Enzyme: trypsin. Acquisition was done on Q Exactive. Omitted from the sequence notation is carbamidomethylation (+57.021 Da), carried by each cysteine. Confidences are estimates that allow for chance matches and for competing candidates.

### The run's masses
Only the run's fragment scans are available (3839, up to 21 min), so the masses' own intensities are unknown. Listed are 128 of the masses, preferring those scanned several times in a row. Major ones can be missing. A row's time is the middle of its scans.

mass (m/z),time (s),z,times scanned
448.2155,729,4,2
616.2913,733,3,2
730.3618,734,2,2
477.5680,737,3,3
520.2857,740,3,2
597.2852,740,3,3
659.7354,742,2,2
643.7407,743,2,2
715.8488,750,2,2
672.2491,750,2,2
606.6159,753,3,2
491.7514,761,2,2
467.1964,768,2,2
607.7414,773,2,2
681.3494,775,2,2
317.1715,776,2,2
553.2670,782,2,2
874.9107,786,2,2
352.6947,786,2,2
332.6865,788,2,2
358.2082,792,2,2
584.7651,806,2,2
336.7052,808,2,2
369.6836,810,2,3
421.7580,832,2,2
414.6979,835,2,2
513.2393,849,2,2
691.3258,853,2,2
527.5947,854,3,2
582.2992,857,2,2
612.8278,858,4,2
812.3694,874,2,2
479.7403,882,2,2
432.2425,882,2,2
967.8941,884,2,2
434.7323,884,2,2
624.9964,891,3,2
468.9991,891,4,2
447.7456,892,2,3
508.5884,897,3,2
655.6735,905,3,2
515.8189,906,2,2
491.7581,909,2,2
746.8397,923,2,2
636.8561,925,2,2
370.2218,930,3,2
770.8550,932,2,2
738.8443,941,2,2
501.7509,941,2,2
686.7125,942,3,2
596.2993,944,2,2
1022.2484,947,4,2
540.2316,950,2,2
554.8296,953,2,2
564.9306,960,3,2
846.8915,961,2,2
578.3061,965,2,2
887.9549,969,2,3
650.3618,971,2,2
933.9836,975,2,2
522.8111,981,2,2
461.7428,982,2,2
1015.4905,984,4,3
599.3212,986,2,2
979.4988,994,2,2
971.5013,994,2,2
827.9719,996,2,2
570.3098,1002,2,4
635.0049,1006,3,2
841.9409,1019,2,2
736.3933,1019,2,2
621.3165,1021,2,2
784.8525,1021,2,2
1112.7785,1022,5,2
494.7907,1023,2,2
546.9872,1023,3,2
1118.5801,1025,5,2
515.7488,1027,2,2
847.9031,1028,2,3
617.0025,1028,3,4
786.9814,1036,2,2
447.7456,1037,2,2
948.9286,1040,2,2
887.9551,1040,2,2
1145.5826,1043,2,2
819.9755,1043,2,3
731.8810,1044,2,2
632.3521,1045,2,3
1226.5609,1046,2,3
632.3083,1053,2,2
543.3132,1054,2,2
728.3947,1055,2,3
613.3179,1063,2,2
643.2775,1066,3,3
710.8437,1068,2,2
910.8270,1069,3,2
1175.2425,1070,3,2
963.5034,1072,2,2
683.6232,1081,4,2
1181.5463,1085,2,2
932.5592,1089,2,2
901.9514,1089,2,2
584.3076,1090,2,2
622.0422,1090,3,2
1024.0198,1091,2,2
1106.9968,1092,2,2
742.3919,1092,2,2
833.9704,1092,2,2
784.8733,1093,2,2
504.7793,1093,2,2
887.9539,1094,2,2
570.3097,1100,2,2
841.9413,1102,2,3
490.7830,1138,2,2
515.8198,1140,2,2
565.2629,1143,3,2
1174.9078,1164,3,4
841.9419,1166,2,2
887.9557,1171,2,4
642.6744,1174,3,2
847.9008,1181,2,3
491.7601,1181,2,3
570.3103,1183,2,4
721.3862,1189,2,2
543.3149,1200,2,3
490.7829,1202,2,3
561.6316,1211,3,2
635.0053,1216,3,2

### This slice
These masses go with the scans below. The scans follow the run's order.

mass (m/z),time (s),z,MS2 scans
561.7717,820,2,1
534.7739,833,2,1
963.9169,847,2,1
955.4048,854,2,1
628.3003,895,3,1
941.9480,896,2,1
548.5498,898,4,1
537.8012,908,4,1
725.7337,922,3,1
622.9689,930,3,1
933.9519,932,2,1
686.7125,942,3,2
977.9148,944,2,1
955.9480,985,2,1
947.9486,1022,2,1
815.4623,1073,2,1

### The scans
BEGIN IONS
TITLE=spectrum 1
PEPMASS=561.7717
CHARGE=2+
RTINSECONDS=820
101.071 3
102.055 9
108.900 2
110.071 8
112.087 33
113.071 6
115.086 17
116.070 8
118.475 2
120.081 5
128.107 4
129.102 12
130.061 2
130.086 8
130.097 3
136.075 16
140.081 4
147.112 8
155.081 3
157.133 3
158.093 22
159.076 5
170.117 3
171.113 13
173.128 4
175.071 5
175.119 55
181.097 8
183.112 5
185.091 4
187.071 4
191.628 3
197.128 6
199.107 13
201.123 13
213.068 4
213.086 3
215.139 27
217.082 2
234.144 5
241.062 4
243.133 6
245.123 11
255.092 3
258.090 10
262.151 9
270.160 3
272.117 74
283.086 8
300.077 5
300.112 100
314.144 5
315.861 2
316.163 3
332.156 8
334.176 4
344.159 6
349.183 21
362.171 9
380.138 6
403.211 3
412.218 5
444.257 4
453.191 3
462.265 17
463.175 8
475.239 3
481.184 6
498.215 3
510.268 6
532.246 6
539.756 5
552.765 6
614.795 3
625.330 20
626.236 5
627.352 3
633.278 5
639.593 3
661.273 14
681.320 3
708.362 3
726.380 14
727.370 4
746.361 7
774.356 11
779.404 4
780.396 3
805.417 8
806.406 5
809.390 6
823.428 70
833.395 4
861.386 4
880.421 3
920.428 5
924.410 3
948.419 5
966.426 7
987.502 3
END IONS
Fragment matches: 102.055 [immonium E] | 112.087 [immonium R-NH3] | 158.093 [y1-NH3+] | 175.119 [y1+] | 245.123 [y2-NH3+] | 262.151 [y2+] | 332.156 [y3-NH3+] | 349.183 [y3+] | 444.257 [y4-H2O+] | 462.265 [y4+] | 532.246 [b6+] | 552.765 [prec-H2O++] | 633.278 [a7+] | 661.273 [b7+] | 746.361 [a8+] | 774.356 [b8+] | 833.395 [a9+] | 861.386 [b9+] | 920.428 [a10+] | 948.419 [b10+]
Possible sequences:
#1 KGGDSSEISSR (prob. 95%)

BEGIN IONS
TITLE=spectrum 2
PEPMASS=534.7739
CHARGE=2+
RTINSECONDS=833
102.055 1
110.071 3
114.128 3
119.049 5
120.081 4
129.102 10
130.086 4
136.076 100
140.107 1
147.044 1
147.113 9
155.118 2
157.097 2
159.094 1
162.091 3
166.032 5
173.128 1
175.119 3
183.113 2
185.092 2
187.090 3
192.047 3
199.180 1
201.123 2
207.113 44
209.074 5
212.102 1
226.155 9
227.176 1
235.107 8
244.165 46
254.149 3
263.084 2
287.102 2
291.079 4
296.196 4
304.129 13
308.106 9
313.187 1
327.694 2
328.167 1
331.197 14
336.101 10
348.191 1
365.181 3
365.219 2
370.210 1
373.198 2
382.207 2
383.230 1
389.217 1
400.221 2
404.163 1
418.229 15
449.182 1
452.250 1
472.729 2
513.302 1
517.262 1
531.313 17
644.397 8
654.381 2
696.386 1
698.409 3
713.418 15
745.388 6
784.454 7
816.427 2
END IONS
Fragment matches: none made
Possible sequences: not identified

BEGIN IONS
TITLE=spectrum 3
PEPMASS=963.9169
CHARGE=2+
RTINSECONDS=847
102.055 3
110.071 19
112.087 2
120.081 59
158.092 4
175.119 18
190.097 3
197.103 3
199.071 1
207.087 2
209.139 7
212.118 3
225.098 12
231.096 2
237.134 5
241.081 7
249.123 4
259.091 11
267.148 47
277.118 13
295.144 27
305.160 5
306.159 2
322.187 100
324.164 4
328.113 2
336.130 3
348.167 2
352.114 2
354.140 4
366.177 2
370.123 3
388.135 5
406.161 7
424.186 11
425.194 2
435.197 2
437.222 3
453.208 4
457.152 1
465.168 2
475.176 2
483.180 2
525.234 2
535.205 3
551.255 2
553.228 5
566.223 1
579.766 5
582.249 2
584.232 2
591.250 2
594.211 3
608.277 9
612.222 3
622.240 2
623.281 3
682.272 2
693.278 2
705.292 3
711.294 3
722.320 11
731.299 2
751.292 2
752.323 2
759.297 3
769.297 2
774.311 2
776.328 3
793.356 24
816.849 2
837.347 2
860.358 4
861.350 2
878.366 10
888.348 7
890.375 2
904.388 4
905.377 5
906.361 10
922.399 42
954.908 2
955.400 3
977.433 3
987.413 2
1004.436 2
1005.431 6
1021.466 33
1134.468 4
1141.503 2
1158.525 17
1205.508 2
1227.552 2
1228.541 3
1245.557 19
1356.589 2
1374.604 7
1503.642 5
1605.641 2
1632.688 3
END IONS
Fragment matches: 102.055 [immonium E] | 110.071 [immonium H] | 112.087 [immonium R-NH3] | 120.081 [immonium F] | 158.092 [y1-NH3+] | 175.119 [y1+] | 197.103 [int. SH-CO] | 207.087 [int. SH-H2O] | 209.139 [int. HV-CO] | 225.098 [int. SH] | 231.096 [int. EE-CO] | 237.134 [int. HV] | 241.081 [int. EE-H2O] | 249.123 [int. FE-CO] | 259.091 [int. EE] | 267.148 [a2+] | 277.118 [int. FE] | 295.144 [b2+] | 305.160 [y2-NH3+] | 322.187 [y2+] | 324.164 [int. SHV] | 336.130 [int. ESH-H2O] | 348.167 [int. HVE-H2O] | 354.140 [int. ESH] | 366.177 [int. HVE] | 370.123 [int. EEE-H2O] | 388.135 [int. EEE] | 406.161 [int. FEE] | 424.186 [b3+] | 453.208 [int. ESHV] | 483.180 [int. EESH] | 525.234 [a4+] | 535.205 [int. FEEE] | 551.255 [y4+] | 553.228 [b4+] | 579.766 [y10++] | 591.250 [y5-NH3+] | 608.277 [y5+] | 623.281 [y11++] | 682.272 [b5+] | 705.292 [y6-NH3+] | 722.320 [y6+] | 751.292 [b6-H2O+] | 752.323 [y13++] | 769.297 [b6+] | 776.328 [y7-NH3+] | 793.356 [y7+] | 816.849 [y14++] | 878.366 [a7+] | 888.348 [b7-H2O+] | 890.375 [y15++] | 904.388 [y8-H2O+] | 905.377 [y8-NH3+] | 906.361 [b7+] | 922.399 [y8+] | 954.908 [prec-H2O++] | 955.400 [prec-NH3++] | 977.433 [a8+] | 987.413 [b8-H2O+] | 1004.436 [y9-NH3+] | 1005.431 [b8+] | 1021.466 [y9+] | 1134.468 [b9+] | 1141.503 [y10-NH3+] | 1158.525 [y10+] | 1205.508 [b10+] | 1227.552 [y11-H2O+] | 1228.541 [y11-NH3+] | 1245.557 [y11+] | 1356.589 [y12-H2O+] | 1374.604 [y12+] | 1503.642 [y13+] | 1605.641 [b14+] | 1632.688 [y14+]
Possible sequences:
#1 FFEEESHVEANGNDFR (prob. 99%)

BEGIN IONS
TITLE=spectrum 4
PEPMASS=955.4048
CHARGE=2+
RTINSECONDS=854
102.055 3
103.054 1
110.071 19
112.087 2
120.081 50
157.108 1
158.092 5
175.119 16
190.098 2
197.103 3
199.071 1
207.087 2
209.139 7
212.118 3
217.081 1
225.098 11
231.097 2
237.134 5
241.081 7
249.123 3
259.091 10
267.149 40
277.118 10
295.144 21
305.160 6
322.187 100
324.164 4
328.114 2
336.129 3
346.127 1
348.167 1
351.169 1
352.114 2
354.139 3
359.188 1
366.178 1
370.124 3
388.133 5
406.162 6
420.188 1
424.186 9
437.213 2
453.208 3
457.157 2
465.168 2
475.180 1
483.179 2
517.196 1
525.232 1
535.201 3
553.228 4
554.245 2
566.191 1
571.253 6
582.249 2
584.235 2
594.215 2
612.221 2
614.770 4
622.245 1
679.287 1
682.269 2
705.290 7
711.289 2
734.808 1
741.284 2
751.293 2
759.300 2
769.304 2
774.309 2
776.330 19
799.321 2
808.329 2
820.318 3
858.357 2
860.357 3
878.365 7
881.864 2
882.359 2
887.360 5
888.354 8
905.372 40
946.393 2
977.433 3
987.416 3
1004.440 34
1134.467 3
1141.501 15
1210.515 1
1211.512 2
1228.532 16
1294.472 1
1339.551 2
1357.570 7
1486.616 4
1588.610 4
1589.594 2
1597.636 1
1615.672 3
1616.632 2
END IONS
Fragment matches: 102.055 [immonium E] | 110.071 [immonium H] | 112.087 [immonium R-NH3] | 120.081 [immonium F] | 157.108 [y1-H2O+] | 158.092 [y1-NH3+] | 175.119 [y1+] | 197.103 [int. SH-CO] | 199.071 [int. ES-H2O] | 207.087 [int. SH-H2O] | 209.139 [int. HV-CO] | 217.081 [int. ES] | 225.098 [int. SH] | 231.097 [int. EE-CO] | 237.134 [int. HV] | 241.081 [int. EE-H2O] | 249.123 [int. FE-CO] | 259.091 [int. EE] | 267.149 [a2+] | 277.118 [int. FE] | 295.144 [b2+] | 305.160 [y2-NH3+] | 322.187 [y2+] | 324.164 [int. SHV] | 336.129 [int. ESH-H2O] | 348.167 [int. HVE-H2O] | 354.139 [int. ESH] | 366.178 [int. HVE] | 370.124 [int. EEE-H2O] | 388.133 [int. EEE] | 406.162 [int. FEE] | 420.188 [y3-NH3+] | 424.186 [b3+] | 437.213 [y3+] | 453.208 [int. ESHV] | 483.179 [int. EESH] | 525.232 [a4+] | 535.201 [int. FEEE] | 553.228 [b4+] | 571.253 [y10++] | 614.770 [y11++] | 679.287 [y12++] | 682.269 [b5+] | 705.290 [y6+] | 734.808 [y13-H2O++] | 751.293 [b6-H2O+] | 759.300 [y7-NH3+] | 769.304 [b6+] | 776.330 [y7+] | 799.321 [y14-H2O++] | 808.329 [y14++] | 881.864 [y15++] | 882.359 [y15++ isotope] | 887.360 [y8-H2O+] | 888.354 [b7-H2O+] | 905.372 [y8+] | 946.393 [prec-H2O++] | 987.416 [b8-H2O+] | 1004.440 [y9+] | 1134.467 [b9+] | 1141.501 [y10+] | 1210.515 [y11-H2O+] | 1211.512 [y11-NH3+] | 1228.532 [y11+] | 1339.551 [y12-H2O+] | 1357.570 [y12+] | 1486.616 [y13+] | 1588.610 [b14+] | 1597.636 [y14-H2O+] | 1615.672 [y14+]
Possible sequences:
#1 FFEEESHVEANGN(-nh3)DFR (prob. 45%)
#2 FFEEESHVEAN(-nh3)GNDFR (prob. 30%)
#3 none of these (prob. 25%)
The fragments leave the site open.

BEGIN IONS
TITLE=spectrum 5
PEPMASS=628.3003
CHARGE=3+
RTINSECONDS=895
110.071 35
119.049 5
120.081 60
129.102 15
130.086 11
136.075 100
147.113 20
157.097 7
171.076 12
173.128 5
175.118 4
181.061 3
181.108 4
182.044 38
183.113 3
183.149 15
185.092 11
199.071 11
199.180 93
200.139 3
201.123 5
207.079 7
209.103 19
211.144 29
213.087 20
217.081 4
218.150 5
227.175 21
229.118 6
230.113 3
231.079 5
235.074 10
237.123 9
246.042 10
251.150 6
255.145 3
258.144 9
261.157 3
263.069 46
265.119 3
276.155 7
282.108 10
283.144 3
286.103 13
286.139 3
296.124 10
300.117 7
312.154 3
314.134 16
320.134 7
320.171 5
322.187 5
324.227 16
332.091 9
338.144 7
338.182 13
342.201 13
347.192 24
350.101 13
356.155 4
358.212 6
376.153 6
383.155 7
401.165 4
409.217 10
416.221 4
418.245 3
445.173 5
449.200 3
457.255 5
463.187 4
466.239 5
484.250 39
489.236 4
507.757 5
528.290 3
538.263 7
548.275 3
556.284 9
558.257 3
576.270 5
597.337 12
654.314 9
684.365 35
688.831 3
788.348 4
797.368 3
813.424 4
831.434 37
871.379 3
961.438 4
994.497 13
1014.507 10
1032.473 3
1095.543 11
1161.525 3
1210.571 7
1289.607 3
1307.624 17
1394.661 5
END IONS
Fragment matches: 110.071 [immonium H] | 120.081 [immonium F] | 129.102 [y1-H2O+] | 130.086 [y1-NH3+] | 136.075 [immonium Y] | 147.113 [y1+] | 157.097 [int. SP-CO] | 173.128 [int. SL-CO] | 181.108 [int. HA-CO] | 183.113 [int. SL-H2O] | 185.092 [int. SP] | 199.071 [int. DT-H2O] | 199.180 [a2+] | 201.123 [int. SL] | 207.079 [int. M(ox)S-CO] | 209.103 [int. HA] | 213.087 [int. PD] | 217.081 [int. DT] | 227.175 [b2+] | 229.118 [int. LD] | 235.074 [int. M(ox)S] | 237.123 [int. TY-CO] | 251.150 [int. LH] | 258.144 [y2-H2O+] | 263.069 [int. DM(ox)] | 265.119 [int. TY] | 276.155 [y2+] | 282.108 [int. SPD-H2O] | 296.124 [int. PDT-H2O] | 300.117 [int. SPD] | 314.134 [int. PDT] | 320.134 [int. HAE-H2O] | 320.171 [int. SLH-H2O] | 322.187 [int. LHA] | 332.091 [int. DM(ox)S-H2O] | 338.144 [int. HAE] | 338.182 [int. SLH] | 342.201 [b3+] | 347.192 [y3+] | 350.101 [int. DM(ox)S] | 376.153 [int. LDM(ox)] | 401.165 [int. SPDT] | 409.217 [int. SLHA] | 416.221 [y7++] | 463.187 [int. LDM(ox)S] | 466.239 [y4-H2O+] | 484.250 [y4+] | 489.236 [b4+] | 548.275 [y9++] | 558.257 [b5-H2O+] | 576.270 [b5+] | 597.337 [y5+] | 654.314 [y11++] | 684.365 [y6+] | 688.831 [y12-H2O++] | 788.348 [b7+] | 813.424 [y7-H2O+] | 831.434 [y7+] | 871.379 [b8-H2O+] | 994.497 [y8+] | 1095.543 [y9+] | 1210.571 [y10+] | 1289.607 [y11-H2O+] | 1307.624 [y11+] | 1394.661 [y12+]
Possible sequences:
#1 LLDM(ox)SPDTYFSLHAEK (prob. 99%)

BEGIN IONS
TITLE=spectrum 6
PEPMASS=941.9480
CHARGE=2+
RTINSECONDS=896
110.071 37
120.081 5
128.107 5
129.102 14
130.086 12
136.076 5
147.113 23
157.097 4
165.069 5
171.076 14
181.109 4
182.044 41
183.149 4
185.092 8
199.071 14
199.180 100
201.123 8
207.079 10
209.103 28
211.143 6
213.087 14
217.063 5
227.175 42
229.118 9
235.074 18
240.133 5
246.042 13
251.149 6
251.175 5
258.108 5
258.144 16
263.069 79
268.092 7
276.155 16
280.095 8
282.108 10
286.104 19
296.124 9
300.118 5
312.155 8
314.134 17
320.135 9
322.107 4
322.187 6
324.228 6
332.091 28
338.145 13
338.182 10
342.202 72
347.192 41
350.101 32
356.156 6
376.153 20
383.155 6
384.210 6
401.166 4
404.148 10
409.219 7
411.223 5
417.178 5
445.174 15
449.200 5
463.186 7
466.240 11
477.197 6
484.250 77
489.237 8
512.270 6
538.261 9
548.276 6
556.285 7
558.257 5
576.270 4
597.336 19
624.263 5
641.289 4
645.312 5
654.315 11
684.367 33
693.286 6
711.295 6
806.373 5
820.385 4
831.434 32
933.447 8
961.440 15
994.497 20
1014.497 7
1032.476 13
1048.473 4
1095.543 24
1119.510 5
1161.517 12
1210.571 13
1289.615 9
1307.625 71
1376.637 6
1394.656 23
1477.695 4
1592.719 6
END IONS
The same neutral mass as scan 5, in a different charge state and at about the same time. Recurring here: scan 5's y7+, y8+, y9+, y9++, y10+, y11+, y11++ and y12+.
Fragment matches: 110.071 [immonium H] | 120.081 [immonium F] | 129.102 [y1-H2O+] | 130.086 [y1-NH3+] | 136.076 [immonium Y] | 147.113 [y1+] | 157.097 [int. SP-CO] | 181.109 [int. HA-CO] | 185.092 [int. SP] | 199.180 [a2+] | 201.123 [int. SL] | 207.079 [int. M(ox)S-CO] | 209.103 [int. HA] | 213.087 [int. PD] | 217.063 [int. M(ox)S-H2O] | 227.175 [b2+] | 229.118 [int. LD] | 235.074 [int. M(ox)S] | 251.149 [int. LH] | 258.144 [y2-H2O+] | 263.069 [int. DM(ox)] | 276.155 [y2+] | 282.108 [int. SPD-H2O] | 296.124 [int. PDT-H2O] | 300.118 [int. SPD] | 314.134 [int. PDT] | 320.135 [int. HAE-H2O] | 322.187 [int. LHA] | 332.091 [int. DM(ox)S-H2O] | 338.145 [int. HAE] | 338.182 [int. SLH] | 342.202 [b3+] | 347.192 [y3+] | 350.101 [int. DM(ox)S] | 376.153 [int. LDM(ox)] | 401.166 [int. SPDT] | 409.219 [int. SLHA] | 463.186 [int. LDM(ox)S] | 466.240 [y4-H2O+] | 477.197 [int. PDTY] | 484.250 [y4+] | 489.237 [b4+] | 512.270 [b5-CH4SO+] | 548.276 [y9++] | 558.257 [b5-H2O+] | 576.270 [b5+] | 597.336 [y5+] | 624.263 [int. PDTYF] | 645.312 [y11-H2O++] | 654.315 [y11++] | 684.367 [y6+] | 711.295 [int. PDTYFS] | 831.434 [y7+] | 994.497 [y8+] | 1095.543 [y9+] | 1210.571 [y10+] | 1289.615 [y11-H2O+] | 1307.625 [y11+] | 1376.637 [y12-H2O+] | 1394.656 [y12+] | 1477.695 [y13-CH4SO+] | 1592.719 [y14-CH4SO+]
Possible sequences:
#1 LLDM(ox)SPDTYFSLHAEK (prob. 99%)

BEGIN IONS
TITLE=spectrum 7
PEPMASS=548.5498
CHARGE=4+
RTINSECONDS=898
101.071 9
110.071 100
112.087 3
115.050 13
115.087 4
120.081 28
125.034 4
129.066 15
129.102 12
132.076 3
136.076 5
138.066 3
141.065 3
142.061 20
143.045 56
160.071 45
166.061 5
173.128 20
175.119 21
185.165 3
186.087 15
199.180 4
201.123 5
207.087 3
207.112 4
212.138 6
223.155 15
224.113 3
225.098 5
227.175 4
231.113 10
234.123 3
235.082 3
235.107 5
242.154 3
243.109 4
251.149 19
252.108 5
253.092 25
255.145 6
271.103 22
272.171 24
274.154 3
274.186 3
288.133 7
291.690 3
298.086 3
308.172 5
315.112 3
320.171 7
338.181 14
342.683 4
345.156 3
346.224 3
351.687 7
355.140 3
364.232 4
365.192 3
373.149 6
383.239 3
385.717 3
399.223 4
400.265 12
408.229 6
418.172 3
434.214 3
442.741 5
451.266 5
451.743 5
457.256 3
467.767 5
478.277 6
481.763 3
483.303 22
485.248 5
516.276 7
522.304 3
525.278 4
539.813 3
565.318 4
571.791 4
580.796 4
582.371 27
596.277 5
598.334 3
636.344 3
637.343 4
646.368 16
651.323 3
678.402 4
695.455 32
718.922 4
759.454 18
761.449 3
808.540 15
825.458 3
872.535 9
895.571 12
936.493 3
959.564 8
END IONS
Fragment matches: 101.071 [immonium Q] | 110.071 [immonium H] | 112.087 [immonium R-NH3] | 115.050 [a2+] | 120.081 [immonium F] | 125.034 [b2-H2O+] | 143.045 [b2+] | 173.128 [int. SL-CO] | 175.119 [y1+] | 186.087 [int. GQ] | 199.180 [int. IL-CO] | 201.123 [int. SL] | 207.087 [int. HS-H2O] | 207.112 [int. FS-CO] | 223.155 [int. LH-CO] | 224.113 [int. NH-CO] | 225.098 [int. HS] | 227.175 [int. IL] | 235.107 [int. FS] | 242.154 [y4-CH4SO++] | 243.109 [a3+] | 251.149 [int. LH] | 252.108 [int. NH] | 253.092 [b3-H2O+] | 255.145 [y2-NH3+] | 271.103 [b3+] | 272.171 [y2+] | 274.154 [y4++] | 320.171 [int. SLH-H2O] | 338.181 [int. SLH] | 364.232 [int. LHI] | 365.192 [int. LNH] | 383.239 [y3-NH3+] | 400.265 [y3+] | 418.172 [b4+] | 451.266 [int. SLHI] | 478.277 [int. HILN] | 483.303 [y4-CH4SO+] | 485.248 [int. FSLH] | 539.813 [y9-H2O++] | 582.371 [y5-CH4SO+] | 646.368 [y5+] | 651.323 [b12-H2O++] | 695.455 [y6-CH4SO+] | 718.922 [y12++] | 759.454 [y6+] | 808.540 [y7-CH4SO+] | 872.535 [y7+] | 895.571 [y8-CH4SO+] | 959.564 [y8+]
Possible sequences:
#1 (fo)-GGQFSLHILNHSIIVM(ox)KPR (prob. 85%)
#2 none of these (prob. 15%)

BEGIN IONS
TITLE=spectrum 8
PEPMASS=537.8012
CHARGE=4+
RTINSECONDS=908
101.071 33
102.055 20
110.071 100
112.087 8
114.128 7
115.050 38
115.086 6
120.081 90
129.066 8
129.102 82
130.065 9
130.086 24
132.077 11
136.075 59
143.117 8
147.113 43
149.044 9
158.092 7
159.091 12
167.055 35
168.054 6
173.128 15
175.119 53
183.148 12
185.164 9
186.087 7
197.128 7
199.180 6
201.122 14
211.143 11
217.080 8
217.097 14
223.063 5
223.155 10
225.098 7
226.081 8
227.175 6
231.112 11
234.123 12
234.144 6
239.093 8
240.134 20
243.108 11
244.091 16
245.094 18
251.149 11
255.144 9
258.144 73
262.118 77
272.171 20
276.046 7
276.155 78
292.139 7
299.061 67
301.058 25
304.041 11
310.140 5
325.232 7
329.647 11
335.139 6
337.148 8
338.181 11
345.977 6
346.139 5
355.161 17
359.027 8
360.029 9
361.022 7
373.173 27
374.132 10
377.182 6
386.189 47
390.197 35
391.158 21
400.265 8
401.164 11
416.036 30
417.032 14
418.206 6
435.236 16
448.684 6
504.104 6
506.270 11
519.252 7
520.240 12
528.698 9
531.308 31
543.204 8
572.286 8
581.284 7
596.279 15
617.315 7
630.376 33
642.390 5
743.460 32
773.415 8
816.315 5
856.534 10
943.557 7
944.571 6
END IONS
Fragment matches: 101.071 [immonium Q] | 110.071 [immonium H] | 112.087 [immonium R-NH3] | 115.050 [b2+] | 120.081 [immonium F] | 158.092 [y1-NH3+] | 175.119 [y1+] | 225.098 [b3-H2O+] | 226.081 [b3-NH3+] | 243.108 [b3+] | 255.144 [y2-NH3+] | 272.171 [y2+] | 338.181 [int. SLH] | 400.265 [y3+] | 531.308 [y4+] | 572.286 [b6-H2O+] | 630.376 [y5+] | 743.460 [y6+] | 856.534 [y7+]
Possible sequences:
#1 GGQFSLHILN(deam)HSIIVMKPR (prob. 40%)
#2 GGQFSLHILNHSIIVMKPR picked at isotope +1 (prob. 35%)
#3 GGQ(deam)FSLHILNHSIIVMKPR (prob. 15%)
The 1 Da shift has two readings: isotope or deamidation.

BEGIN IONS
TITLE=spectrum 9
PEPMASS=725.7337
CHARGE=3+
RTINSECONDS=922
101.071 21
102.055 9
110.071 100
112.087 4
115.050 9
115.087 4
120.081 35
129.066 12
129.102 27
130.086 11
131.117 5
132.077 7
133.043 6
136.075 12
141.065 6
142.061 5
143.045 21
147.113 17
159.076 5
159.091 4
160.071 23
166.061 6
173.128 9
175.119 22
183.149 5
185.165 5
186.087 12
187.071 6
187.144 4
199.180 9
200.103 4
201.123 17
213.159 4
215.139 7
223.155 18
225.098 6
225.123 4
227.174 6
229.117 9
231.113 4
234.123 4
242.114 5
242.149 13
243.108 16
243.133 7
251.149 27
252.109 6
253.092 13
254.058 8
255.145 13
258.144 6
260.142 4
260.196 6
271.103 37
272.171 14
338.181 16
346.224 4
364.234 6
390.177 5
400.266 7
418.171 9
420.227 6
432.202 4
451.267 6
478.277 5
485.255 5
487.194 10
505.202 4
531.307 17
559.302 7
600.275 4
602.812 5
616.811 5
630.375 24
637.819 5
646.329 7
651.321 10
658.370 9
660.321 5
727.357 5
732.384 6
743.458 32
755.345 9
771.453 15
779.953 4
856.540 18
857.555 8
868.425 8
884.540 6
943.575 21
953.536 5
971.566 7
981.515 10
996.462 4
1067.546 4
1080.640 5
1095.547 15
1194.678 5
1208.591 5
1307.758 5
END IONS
Compared with scan 7, the neutral mass is about 15.99 Da lighter. Recurring here: scan 7's b2+, b3+, b4+, y1+, y2+ and y3+. Moved by the same mass: that scan's y5+ to 630.375, y6+ to 743.458, y7+ to 856.540, y8+ to 943.575.
Fragment matches: 101.071 [immonium Q] | 110.071 [immonium H] | 112.087 [immonium R-NH3] | 115.050 [a2+] | 120.081 [immonium F] | 143.045 [b2+] | 173.128 [int. SL-CO] | 175.119 [y1+] | 185.165 [int. IV-CO] | 186.087 [int. GQ] | 199.180 [int. IL-CO] | 201.123 [int. SL] | 213.159 [int. IV] | 223.155 [int. LH-CO] | 225.098 [int. HS] | 227.174 [int. IL] | 231.113 [int. VM] | 243.108 [a3+] | 251.149 [int. LH] | 252.109 [int. NH] | 253.092 [b3-H2O+] | 255.145 [y2-NH3+] | 260.142 [int. MK] | 271.103 [b3+] | 272.171 [y2+] | 338.181 [int. SLH] | 364.234 [int. LHI] | 390.177 [a4+] | 400.266 [y3+] | 418.171 [b4+] | 451.267 [int. SLHI] | 478.277 [int. HILN] | 487.194 [b5-H2O+] | 505.202 [b5+] | 531.307 [y4+] | 600.275 [b6-H2O+] | 616.811 [b11++] | 630.375 [y5+] | 651.321 [b12-H2O++] | 660.321 [b12++] | 743.458 [y6+] | 755.345 [b7+] | 856.540 [y7+] | 868.425 [b8+] | 943.575 [y8+] | 981.515 [b9+] | 1080.640 [y9+] | 1095.547 [b10+] | 1194.678 [y10+] | 1307.758 [y11+]
Possible sequences:
#1 (fo)-GGQFSLHILNHSIIVMKPR (prob. 85%)
#2 none of these (prob. 15%)

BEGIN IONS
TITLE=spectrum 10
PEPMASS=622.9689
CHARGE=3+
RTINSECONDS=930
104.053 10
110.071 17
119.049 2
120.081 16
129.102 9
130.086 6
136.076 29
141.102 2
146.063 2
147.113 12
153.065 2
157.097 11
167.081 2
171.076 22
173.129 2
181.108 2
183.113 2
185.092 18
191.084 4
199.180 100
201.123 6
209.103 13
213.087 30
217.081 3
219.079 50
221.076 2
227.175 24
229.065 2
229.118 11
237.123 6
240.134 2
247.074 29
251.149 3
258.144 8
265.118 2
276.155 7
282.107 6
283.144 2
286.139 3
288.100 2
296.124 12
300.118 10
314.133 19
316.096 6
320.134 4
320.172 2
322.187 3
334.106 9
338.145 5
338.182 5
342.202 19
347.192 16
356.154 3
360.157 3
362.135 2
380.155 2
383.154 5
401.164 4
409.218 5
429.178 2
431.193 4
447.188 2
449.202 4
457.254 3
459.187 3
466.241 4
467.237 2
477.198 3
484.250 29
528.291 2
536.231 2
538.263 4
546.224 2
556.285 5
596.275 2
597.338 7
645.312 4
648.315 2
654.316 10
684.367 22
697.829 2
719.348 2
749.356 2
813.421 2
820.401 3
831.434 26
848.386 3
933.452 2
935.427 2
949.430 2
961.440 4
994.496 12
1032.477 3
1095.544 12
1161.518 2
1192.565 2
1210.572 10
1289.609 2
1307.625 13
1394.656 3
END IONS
Compared with scan 5, this peptide measures about 15.99 Da lighter. Shared peaks include scan 5's y6+, y7+, y8+, y9+, y10+, y11+, y11++ and y12+.
Fragment matches: 104.053 [immonium M] | 110.071 [immonium H] | 120.081 [immonium F] | 129.102 [y1-H2O+] | 130.086 [y1-NH3+] | 136.076 [immonium Y] | 147.113 [y1+] | 157.097 [int. SP-CO] | 167.081 [int. SP-H2O] | 173.129 [int. SL-CO] | 181.108 [int. HA-CO] | 183.113 [int. SL-H2O] | 185.092 [int. SP] | 191.084 [int. MS-CO] | 199.180 [a2+] | 201.123 [int. SL] | 209.103 [int. HA] | 213.087 [int. PD] | 217.081 [int. DT] | 219.079 [int. MS] | 227.175 [b2+] | 229.118 [int. LD] | 237.123 [int. TY-CO] | 247.074 [int. DM] | 251.149 [int. LH] | 258.144 [y2-H2O+] | 265.118 [int. TY] | 276.155 [y2+] | 282.107 [int. SPD-H2O] | 296.124 [int. PDT-H2O] | 300.118 [int. SPD] | 314.133 [int. PDT] | 316.096 [int. DMS-H2O] | 320.134 [int. HAE-H2O] | 320.172 [int. SLH-H2O] | 322.187 [int. LHA] | 334.106 [int. DMS] | 338.145 [int. HAE] | 338.182 [int. SLH] | 342.202 [b3+] | 347.192 [y3+] | 360.157 [int. LDM] | 401.164 [int. SPDT] | 409.218 [int. SLHA] | 447.188 [int. LDMS] | 466.241 [y4-H2O+] | 477.198 [int. PDTY] | 484.250 [y4+] | 597.338 [y5+] | 645.312 [y11-H2O++] | 654.316 [y11++] | 684.367 [y6+] | 697.829 [y12++] | 813.421 [y7-H2O+] | 831.434 [y7+] | 994.496 [y8+] | 1095.544 [y9+] | 1192.565 [y10-H2O+] | 1210.572 [y10+] | 1289.609 [y11-H2O+] | 1307.625 [y11+] | 1394.656 [y12+]
Possible sequences:
#1 LLDMSPDTYFSLHAEK (prob. 99%)

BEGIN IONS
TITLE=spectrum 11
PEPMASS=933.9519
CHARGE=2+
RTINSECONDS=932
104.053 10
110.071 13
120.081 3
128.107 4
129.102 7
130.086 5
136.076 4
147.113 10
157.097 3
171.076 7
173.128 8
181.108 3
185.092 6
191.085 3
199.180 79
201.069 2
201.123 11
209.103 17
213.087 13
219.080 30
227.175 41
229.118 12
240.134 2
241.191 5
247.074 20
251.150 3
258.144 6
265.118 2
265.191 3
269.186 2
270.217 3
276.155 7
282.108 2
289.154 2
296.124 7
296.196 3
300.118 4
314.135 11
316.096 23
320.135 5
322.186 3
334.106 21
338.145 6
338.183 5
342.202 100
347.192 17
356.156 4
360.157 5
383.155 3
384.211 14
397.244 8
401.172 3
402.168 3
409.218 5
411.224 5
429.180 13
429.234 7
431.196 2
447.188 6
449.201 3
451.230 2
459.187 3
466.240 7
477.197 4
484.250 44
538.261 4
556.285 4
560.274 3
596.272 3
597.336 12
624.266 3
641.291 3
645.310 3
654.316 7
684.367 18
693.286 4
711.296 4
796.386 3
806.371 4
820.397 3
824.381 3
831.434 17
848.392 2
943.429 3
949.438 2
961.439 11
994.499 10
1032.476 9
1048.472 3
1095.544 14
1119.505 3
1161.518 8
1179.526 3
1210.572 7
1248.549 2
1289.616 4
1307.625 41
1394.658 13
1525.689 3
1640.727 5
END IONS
Same neutral mass as scan 10, in a different charge state and at about the same time. Shared peaks include scan 10's y6+, y7+, y8+, y9+, y10+, y11+, y11++ and y12+.
Fragment matches: 104.053 [immonium M] | 110.071 [immonium H] | 120.081 [immonium F] | 129.102 [y1-H2O+] | 130.086 [y1-NH3+] | 136.076 [immonium Y] | 147.113 [y1+] | 157.097 [int. SP-CO] | 173.128 [int. SL-CO] | 181.108 [int. HA-CO] | 185.092 [int. SP] | 191.085 [int. MS-CO] | 199.180 [a2+] | 201.069 [int. MS-H2O] | 201.123 [int. SL] | 209.103 [int. HA] | 213.087 [int. PD] | 219.080 [int. MS] | 227.175 [b2+] | 229.118 [int. LD] | 247.074 [int. DM] | 251.150 [int. LH] | 258.144 [y2-H2O+] | 265.118 [int. TY] | 276.155 [y2+] | 282.108 [int. SPD-H2O] | 296.124 [int. PDT-H2O] | 300.118 [int. SPD] | 314.135 [int. PDT] | 316.096 [int. DMS-H2O] | 320.135 [int. HAE-H2O] | 322.186 [int. LHA] | 334.106 [int. DMS] | 338.145 [int. HAE] | 338.183 [int. SLH] | 342.202 [b3+] | 347.192 [y3+] | 360.157 [int. LDM] | 409.218 [int. SLHA] | 447.188 [int. LDMS] | 451.230 [int. LHAE] | 466.240 [y4-H2O+] | 477.197 [int. PDTY] | 484.250 [y4+] | 560.274 [b5+] | 597.336 [y5+] | 624.266 [int. PDTYF] | 645.310 [y11-H2O++] | 654.316 [y11++] | 684.367 [y6+] | 711.296 [int. PDTYFS] | 831.434 [y7+] | 994.499 [y8+] | 1095.544 [y9+] | 1210.572 [y10+] | 1289.616 [y11-H2O+] | 1307.625 [y11+] | 1394.658 [y12+] | 1525.689 [y13+] | 1640.727 [y14+]
Possible sequences:
#1 LLDMSPDTYFSLHAEK (prob. 99%)

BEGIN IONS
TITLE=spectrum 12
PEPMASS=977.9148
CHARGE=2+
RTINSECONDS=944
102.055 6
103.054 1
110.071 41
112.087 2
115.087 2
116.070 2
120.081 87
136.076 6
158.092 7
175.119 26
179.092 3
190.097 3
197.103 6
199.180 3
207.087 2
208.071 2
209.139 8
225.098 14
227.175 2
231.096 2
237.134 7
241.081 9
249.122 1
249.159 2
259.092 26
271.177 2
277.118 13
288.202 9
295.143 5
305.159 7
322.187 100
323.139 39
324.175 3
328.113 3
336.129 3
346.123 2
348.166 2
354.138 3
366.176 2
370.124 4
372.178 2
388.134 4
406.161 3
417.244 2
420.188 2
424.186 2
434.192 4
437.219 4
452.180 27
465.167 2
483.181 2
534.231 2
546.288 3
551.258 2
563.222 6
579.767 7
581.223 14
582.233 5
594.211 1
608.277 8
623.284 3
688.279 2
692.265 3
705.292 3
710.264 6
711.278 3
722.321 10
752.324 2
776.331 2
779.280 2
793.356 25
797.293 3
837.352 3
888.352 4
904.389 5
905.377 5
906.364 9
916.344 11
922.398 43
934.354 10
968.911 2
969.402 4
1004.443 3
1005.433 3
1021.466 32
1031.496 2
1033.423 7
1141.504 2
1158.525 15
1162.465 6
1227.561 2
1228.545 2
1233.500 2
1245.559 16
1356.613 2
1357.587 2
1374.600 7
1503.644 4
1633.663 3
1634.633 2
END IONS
Compared with scan 3, the neutral mass is about 28.00 Da heavier. Shared peaks include scan 3's y9+, y10+, y10++, y11+, y11++, y12+, y13+ and y13++. Moved by the same mass: that scan's b2+ to 323.139, b3+ to 452.180, b4+ to 581.223, b5+ to 710.264, b6+ to 797.293.
Fragment matches: 102.055 [immonium E] | 110.071 [immonium H] | 112.087 [immonium R-NH3] | 120.081 [immonium F] | 158.092 [y1-NH3+] | 175.119 [y1+] | 197.103 [int. SH-CO] | 207.087 [int. SH-H2O] | 209.139 [int. HV-CO] | 225.098 [int. SH] | 231.096 [int. EE-CO] | 237.134 [int. HV] | 241.081 [int. EE-H2O] | 249.122 [int. FE-CO] | 259.092 [int. EE] | 277.118 [int. FE] | 295.143 [a2+] | 305.159 [y2-NH3+] | 322.187 [y2+] | 323.139 [b2+] | 328.113 [int. EES-H2O] | 336.129 [int. ESH-H2O] | 346.123 [int. EES] | 348.166 [int. HVE-H2O] | 354.138 [int. ESH] | 366.176 [int. HVE] | 370.124 [int. EEE-H2O] | 388.134 [int. EEE] | 406.161 [int. FEE] | 420.188 [y3-NH3+] | 424.186 [a3+] | 452.180 [b3+] | 483.181 [int. EESH] | 534.231 [y4-NH3+] | 551.258 [y4+] | 579.767 [y10++] | 581.223 [b4+] | 608.277 [y5+] | 623.284 [y11++] | 705.292 [y6-NH3+] | 710.264 [b5+] | 722.321 [y6+] | 752.324 [y13++] | 776.331 [y7-NH3+] | 779.280 [b6-H2O+] | 793.356 [y7+] | 797.293 [b6+] | 904.389 [y8-H2O+] | 905.377 [y8-NH3+] | 906.364 [a7+] | 916.344 [b7-H2O+] | 922.398 [y8+] | 934.354 [b7+] | 968.911 [prec-H2O++] | 969.402 [prec-NH3++] | 1004.443 [y9-NH3+] | 1005.433 [a8+] | 1021.466 [y9+] | 1033.423 [b8+] | 1141.504 [y10-NH3+] | 1158.525 [y10+] | 1162.465 [b9+] | 1233.500 [b10+] | 1245.559 [y11+] | 1374.600 [y12+] | 1503.644 [y13+]
Possible sequences:
#1 (fo)-FFEEESHVEANGNDFR (prob. 90%)

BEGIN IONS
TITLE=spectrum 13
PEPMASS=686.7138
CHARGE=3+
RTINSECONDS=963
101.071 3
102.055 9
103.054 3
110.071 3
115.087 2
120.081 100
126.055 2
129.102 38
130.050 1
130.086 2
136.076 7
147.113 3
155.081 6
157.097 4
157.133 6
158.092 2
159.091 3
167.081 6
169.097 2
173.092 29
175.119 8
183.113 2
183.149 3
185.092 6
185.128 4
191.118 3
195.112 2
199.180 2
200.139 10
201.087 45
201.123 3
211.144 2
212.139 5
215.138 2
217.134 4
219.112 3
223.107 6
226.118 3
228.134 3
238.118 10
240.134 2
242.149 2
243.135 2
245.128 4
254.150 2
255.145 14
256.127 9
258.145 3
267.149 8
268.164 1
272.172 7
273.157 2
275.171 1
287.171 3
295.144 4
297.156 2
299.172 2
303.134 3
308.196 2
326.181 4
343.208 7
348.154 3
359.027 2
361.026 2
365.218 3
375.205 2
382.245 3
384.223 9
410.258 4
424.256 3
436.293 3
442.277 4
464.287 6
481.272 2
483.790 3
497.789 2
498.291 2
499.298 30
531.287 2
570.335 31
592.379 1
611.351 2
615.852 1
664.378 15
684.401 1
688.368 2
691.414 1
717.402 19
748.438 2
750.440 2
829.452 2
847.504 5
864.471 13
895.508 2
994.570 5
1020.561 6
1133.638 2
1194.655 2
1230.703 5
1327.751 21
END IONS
Fragment matches: 102.055 [immonium E] | 120.081 [immonium F] | 129.102 [int. GV-CO] | 157.097 [int. GV] | 158.092 [y1-NH3+] | 167.081 [int. PS-H2O] | 169.097 [int. AP] | 173.092 [a2+] | 175.119 [y1+] | 183.149 [int. PL-CO] | 185.092 [int. PS] | 191.118 [int. FA-CO] | 195.112 [int. PP] | 200.139 [int. AK] | 201.087 [b2+] | 211.144 [int. PL] | 217.134 [int. FP-CO] | 219.112 [int. FA] | 228.134 [int. AGV] | 238.118 [int. PSA-H2O] | 245.128 [int. FP] | 255.145 [y2-NH3+] | 256.127 [int. PSA] | 267.149 [int. FF-CO] | 268.164 [int. PLG] | 272.172 [y2+] | 287.171 [int. SAK] | 295.144 [int. FF] | 299.172 [int. AGVA] | 308.196 [int. PPL] | 326.181 [y3-NH3+] | 343.208 [y3+] | 348.154 [b3+] | 365.218 [int. PPLG] | 375.205 [int. FAGV] | 384.223 [int. PSAK] | 436.293 [int. KPPL] | 442.277 [y4+] | 464.287 [int. PPLGV] | 481.272 [int. PSAKP] | 499.298 [y5+] | 570.335 [y6+] | 611.351 [int. PPLGVF] | 615.852 [y12++] | 664.378 [y13++] | 717.402 [y7+] | 864.471 [y8+] | 1020.561 [y10+] | 1133.638 [y11+] | 1194.655 [b12+] | 1230.703 [y12+] | 1327.751 [y13+]
Possible sequences:
#1 AEFPSAKPPLGVFFAGVAPR (prob. 99%)

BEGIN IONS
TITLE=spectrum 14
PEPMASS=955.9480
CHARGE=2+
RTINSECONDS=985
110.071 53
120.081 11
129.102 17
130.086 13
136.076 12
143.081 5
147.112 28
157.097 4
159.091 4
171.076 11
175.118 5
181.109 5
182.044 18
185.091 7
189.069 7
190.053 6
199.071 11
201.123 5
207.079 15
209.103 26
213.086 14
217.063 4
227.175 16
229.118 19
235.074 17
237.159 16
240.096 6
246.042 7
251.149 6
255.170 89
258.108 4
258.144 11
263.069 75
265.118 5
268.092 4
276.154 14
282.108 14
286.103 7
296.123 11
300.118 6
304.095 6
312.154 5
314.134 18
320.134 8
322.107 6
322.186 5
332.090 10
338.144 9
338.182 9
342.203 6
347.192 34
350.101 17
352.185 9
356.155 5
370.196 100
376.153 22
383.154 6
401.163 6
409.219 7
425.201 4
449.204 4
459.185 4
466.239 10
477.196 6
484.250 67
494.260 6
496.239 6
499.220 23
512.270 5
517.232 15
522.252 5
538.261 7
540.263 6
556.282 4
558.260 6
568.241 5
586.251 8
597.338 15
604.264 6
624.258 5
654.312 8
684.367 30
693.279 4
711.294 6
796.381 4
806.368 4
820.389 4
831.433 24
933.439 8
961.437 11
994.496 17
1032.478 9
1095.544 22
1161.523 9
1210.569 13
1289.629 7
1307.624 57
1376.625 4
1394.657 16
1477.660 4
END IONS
Relative to scan 6, this peptide measures about 28.00 Da heavier. Recurring here: scan 6's y6+, y7+, y8+, y9+, y10+, y11+, y11++ and y12+. Moved by the same mass: scan 6's b2+ to 255.170, b3+ to 370.196, b4+ to 517.232, b5+ to 604.264.
Fragment matches: 110.071 [immonium H] | 120.081 [immonium F] | 129.102 [y1-H2O+] | 130.086 [y1-NH3+] | 136.076 [immonium Y] | 147.112 [y1+] | 157.097 [int. SP-CO] | 181.109 [int. HA-CO] | 185.091 [int. SP] | 201.123 [int. SL] | 207.079 [int. M(ox)S-CO] | 209.103 [int. HA] | 213.086 [int. PD] | 217.063 [int. M(ox)S-H2O] | 227.175 [a2+] | 229.118 [int. LD] | 235.074 [int. M(ox)S] | 237.159 [b2-H2O+] | 251.149 [int. LH] | 255.170 [b2+] | 258.144 [y2-H2O+] | 263.069 [int. DM(ox)] | 265.118 [int. TY] | 276.154 [y2+] | 282.108 [int. SPD-H2O] | 296.123 [int. PDT-H2O] | 300.118 [int. SPD] | 314.134 [int. PDT] | 320.134 [int. HAE-H2O] | 322.186 [int. LHA] | 332.090 [int. DM(ox)S-H2O] | 338.144 [int. HAE] | 338.182 [int. SLH] | 342.203 [a3+] | 347.192 [y3+] | 350.101 [int. DM(ox)S] | 352.185 [b3-H2O+] | 370.196 [b3+] | 376.153 [int. LDM(ox)] | 401.163 [int. SPDT] | 409.219 [int. SLHA] | 466.239 [y4-H2O+] | 477.196 [int. PDTY] | 484.250 [y4+] | 499.220 [b4-H2O+] | 517.232 [b4+] | 540.263 [b5-CH4SO+] | 586.251 [b5-H2O+] | 597.338 [y5+] | 604.264 [b5+] | 654.312 [y11++] | 684.367 [y6+] | 711.294 [int. PDTYFS] | 831.433 [y7+] | 994.496 [y8+] | 1095.544 [y9+] | 1210.569 [y10+] | 1307.624 [y11+] | 1394.657 [y12+]
Possible sequences:
#1 (fo)-LLDM(ox)SPDTYFSLHAEK (prob. 85%)
#2 none of these (prob. 15%)

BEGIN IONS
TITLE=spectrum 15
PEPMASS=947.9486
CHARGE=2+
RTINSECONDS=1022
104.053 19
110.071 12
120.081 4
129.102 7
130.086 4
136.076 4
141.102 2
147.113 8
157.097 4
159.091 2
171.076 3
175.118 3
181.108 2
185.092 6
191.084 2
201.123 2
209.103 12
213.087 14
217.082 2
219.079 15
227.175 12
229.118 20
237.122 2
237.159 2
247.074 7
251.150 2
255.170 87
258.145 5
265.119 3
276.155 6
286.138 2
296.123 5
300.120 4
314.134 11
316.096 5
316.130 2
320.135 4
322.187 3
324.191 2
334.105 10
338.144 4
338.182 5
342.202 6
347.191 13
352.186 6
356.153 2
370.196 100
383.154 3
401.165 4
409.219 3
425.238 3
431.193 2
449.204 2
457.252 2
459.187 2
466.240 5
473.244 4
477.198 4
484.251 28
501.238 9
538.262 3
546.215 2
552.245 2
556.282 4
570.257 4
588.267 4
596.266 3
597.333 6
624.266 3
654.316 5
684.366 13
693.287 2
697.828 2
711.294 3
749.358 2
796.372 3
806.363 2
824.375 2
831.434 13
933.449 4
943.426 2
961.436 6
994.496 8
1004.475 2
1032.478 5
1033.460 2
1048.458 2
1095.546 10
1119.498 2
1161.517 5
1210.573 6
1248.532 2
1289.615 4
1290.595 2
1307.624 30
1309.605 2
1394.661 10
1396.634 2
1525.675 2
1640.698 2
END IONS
Relative to scan 14, this peptide measures about 16.00 Da lighter. Recurring here: that scan's y6+, y7+, y8+, y9+, y10+, y11+, y11++ and y12+. Shifted by that mass: scan 14's b4+ to 501.238, b5+ to 588.267.
Fragment matches: 104.053 [immonium M] | 110.071 [immonium H] | 120.081 [immonium F] | 129.102 [y1-H2O+] | 130.086 [y1-NH3+] | 136.076 [immonium Y] | 147.113 [y1+] | 157.097 [int. SP-CO] | 181.108 [int. HA-CO] | 185.092 [int. SP] | 191.084 [int. MS-CO] | 201.123 [int. SL] | 209.103 [int. HA] | 213.087 [int. PD] | 217.082 [int. DT] | 219.079 [int. MS] | 227.175 [a2+] | 229.118 [int. LD] | 237.122 [int. TY-CO] | 237.159 [b2-H2O+] | 247.074 [int. DM] | 251.150 [int. LH] | 255.170 [b2+] | 258.145 [y2-H2O+] | 265.119 [int. TY] | 276.155 [y2+] | 296.123 [int. PDT-H2O] | 300.120 [int. SPD] | 314.134 [int. PDT] | 316.096 [int. DMS-H2O] | 316.130 [int. MSP] | 320.135 [int. HAE-H2O] | 322.187 [int. LHA] | 334.105 [int. DMS] | 338.144 [int. HAE] | 338.182 [int. SLH] | 342.202 [a3+] | 347.191 [y3+] | 352.186 [b3-H2O+] | 370.196 [b3+] | 401.165 [int. SPDT] | 409.219 [int. SLHA] | 466.240 [y4-H2O+] | 473.244 [a4+] | 477.198 [int. PDTY] | 484.251 [y4+] | 501.238 [b4+] | 570.257 [b5-H2O+] | 588.267 [b5+] | 597.333 [y5+] | 624.266 [int. PDTYF] | 654.316 [y11++] | 684.366 [y6+] | 697.828 [y12++] | 711.294 [int. PDTYFS] | 831.434 [y7+] | 994.496 [y8+] | 1095.546 [y9+] | 1210.573 [y10+] | 1289.615 [y11-H2O+] | 1290.595 [y11-NH3+] | 1307.624 [y11+] | 1394.661 [y12+]
Possible sequences:
#1 (fo)-LLDMSPDTYFSLHAEK (prob. 85%)
#2 none of these (prob. 15%)

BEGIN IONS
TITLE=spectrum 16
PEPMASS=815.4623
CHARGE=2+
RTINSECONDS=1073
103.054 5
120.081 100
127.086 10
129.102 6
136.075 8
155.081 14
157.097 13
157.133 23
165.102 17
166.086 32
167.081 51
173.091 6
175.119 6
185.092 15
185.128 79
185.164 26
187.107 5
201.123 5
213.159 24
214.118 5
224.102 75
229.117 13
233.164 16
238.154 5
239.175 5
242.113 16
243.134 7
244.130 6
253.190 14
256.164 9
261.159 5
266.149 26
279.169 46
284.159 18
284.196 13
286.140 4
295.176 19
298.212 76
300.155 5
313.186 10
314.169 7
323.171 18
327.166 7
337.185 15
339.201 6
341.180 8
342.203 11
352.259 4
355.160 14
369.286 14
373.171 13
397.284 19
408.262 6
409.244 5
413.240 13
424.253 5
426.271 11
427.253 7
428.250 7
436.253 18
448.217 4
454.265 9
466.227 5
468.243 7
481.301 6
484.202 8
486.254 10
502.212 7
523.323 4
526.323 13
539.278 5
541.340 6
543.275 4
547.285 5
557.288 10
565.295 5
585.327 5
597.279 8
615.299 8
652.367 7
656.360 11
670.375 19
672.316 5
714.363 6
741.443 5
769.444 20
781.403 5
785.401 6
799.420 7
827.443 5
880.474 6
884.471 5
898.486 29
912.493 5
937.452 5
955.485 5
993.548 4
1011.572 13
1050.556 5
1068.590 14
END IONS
Fragment matches: 120.081 [immonium F] | 157.133 [a2+] | 166.086 [y1+] | 185.128 [b2+] | 224.102 [int. GPS-H2O] | 242.113 [int. GPS] | 244.130 [int. SGV] | 261.159 [y2-H2O+] | 266.149 [int. PSV-H2O] | 279.169 [y2+] | 284.159 [int. PSV] | 284.196 [int. ALV] | 286.140 [int. GVE] | 298.212 [b3+] | 300.155 [int. ELG] | 341.180 [int. GPSV] | 342.203 [int. LVE] | 369.286 [a4+] | 373.171 [int. VESG] | 397.284 [b4+] | 413.240 [int. ALVE] | 526.323 [b5+] | 652.367 [b7-H2O+] | 670.375 [b7+] | 769.444 [b8+] | 880.474 [b9-H2O+] | 898.486 [b9+] | 1011.572 [b10+] | 1068.590 [b11+]
Possible sequences:
#1 LALVESGVELGPSVLF (prob. 99%)

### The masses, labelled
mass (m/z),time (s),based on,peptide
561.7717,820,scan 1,KGGDSSEISSR
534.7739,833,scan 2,no label
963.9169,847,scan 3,FFEEESHVEANGNDFR
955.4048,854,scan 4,FFEEESHVEANGN(-nh3)DFR (only a guess)
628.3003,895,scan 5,LLDM(ox)SPDTYFSLHAEK
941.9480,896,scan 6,LLDM(ox)SPDTYFSLHAEK
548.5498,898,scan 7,(fo)-GGQFSLHILNHSIIVM(ox)KPR
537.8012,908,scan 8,GGQFSLHILN(deam)HSIIVMKPR (uncertain)
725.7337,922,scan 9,(fo)-GGQFSLHILNHSIIVMKPR
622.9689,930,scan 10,LLDMSPDTYFSLHAEK
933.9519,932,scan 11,LLDMSPDTYFSLHAEK
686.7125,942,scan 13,AEFPSAKPPLGVFFAGVAPR
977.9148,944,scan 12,(fo)-FFEEESHVEANGNDFR
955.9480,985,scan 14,(fo)-LLDM(ox)SPDTYFSLHAEK
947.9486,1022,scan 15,(fo)-LLDMSPDTYFSLHAEK
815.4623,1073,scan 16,LALVESGVELGPSVLF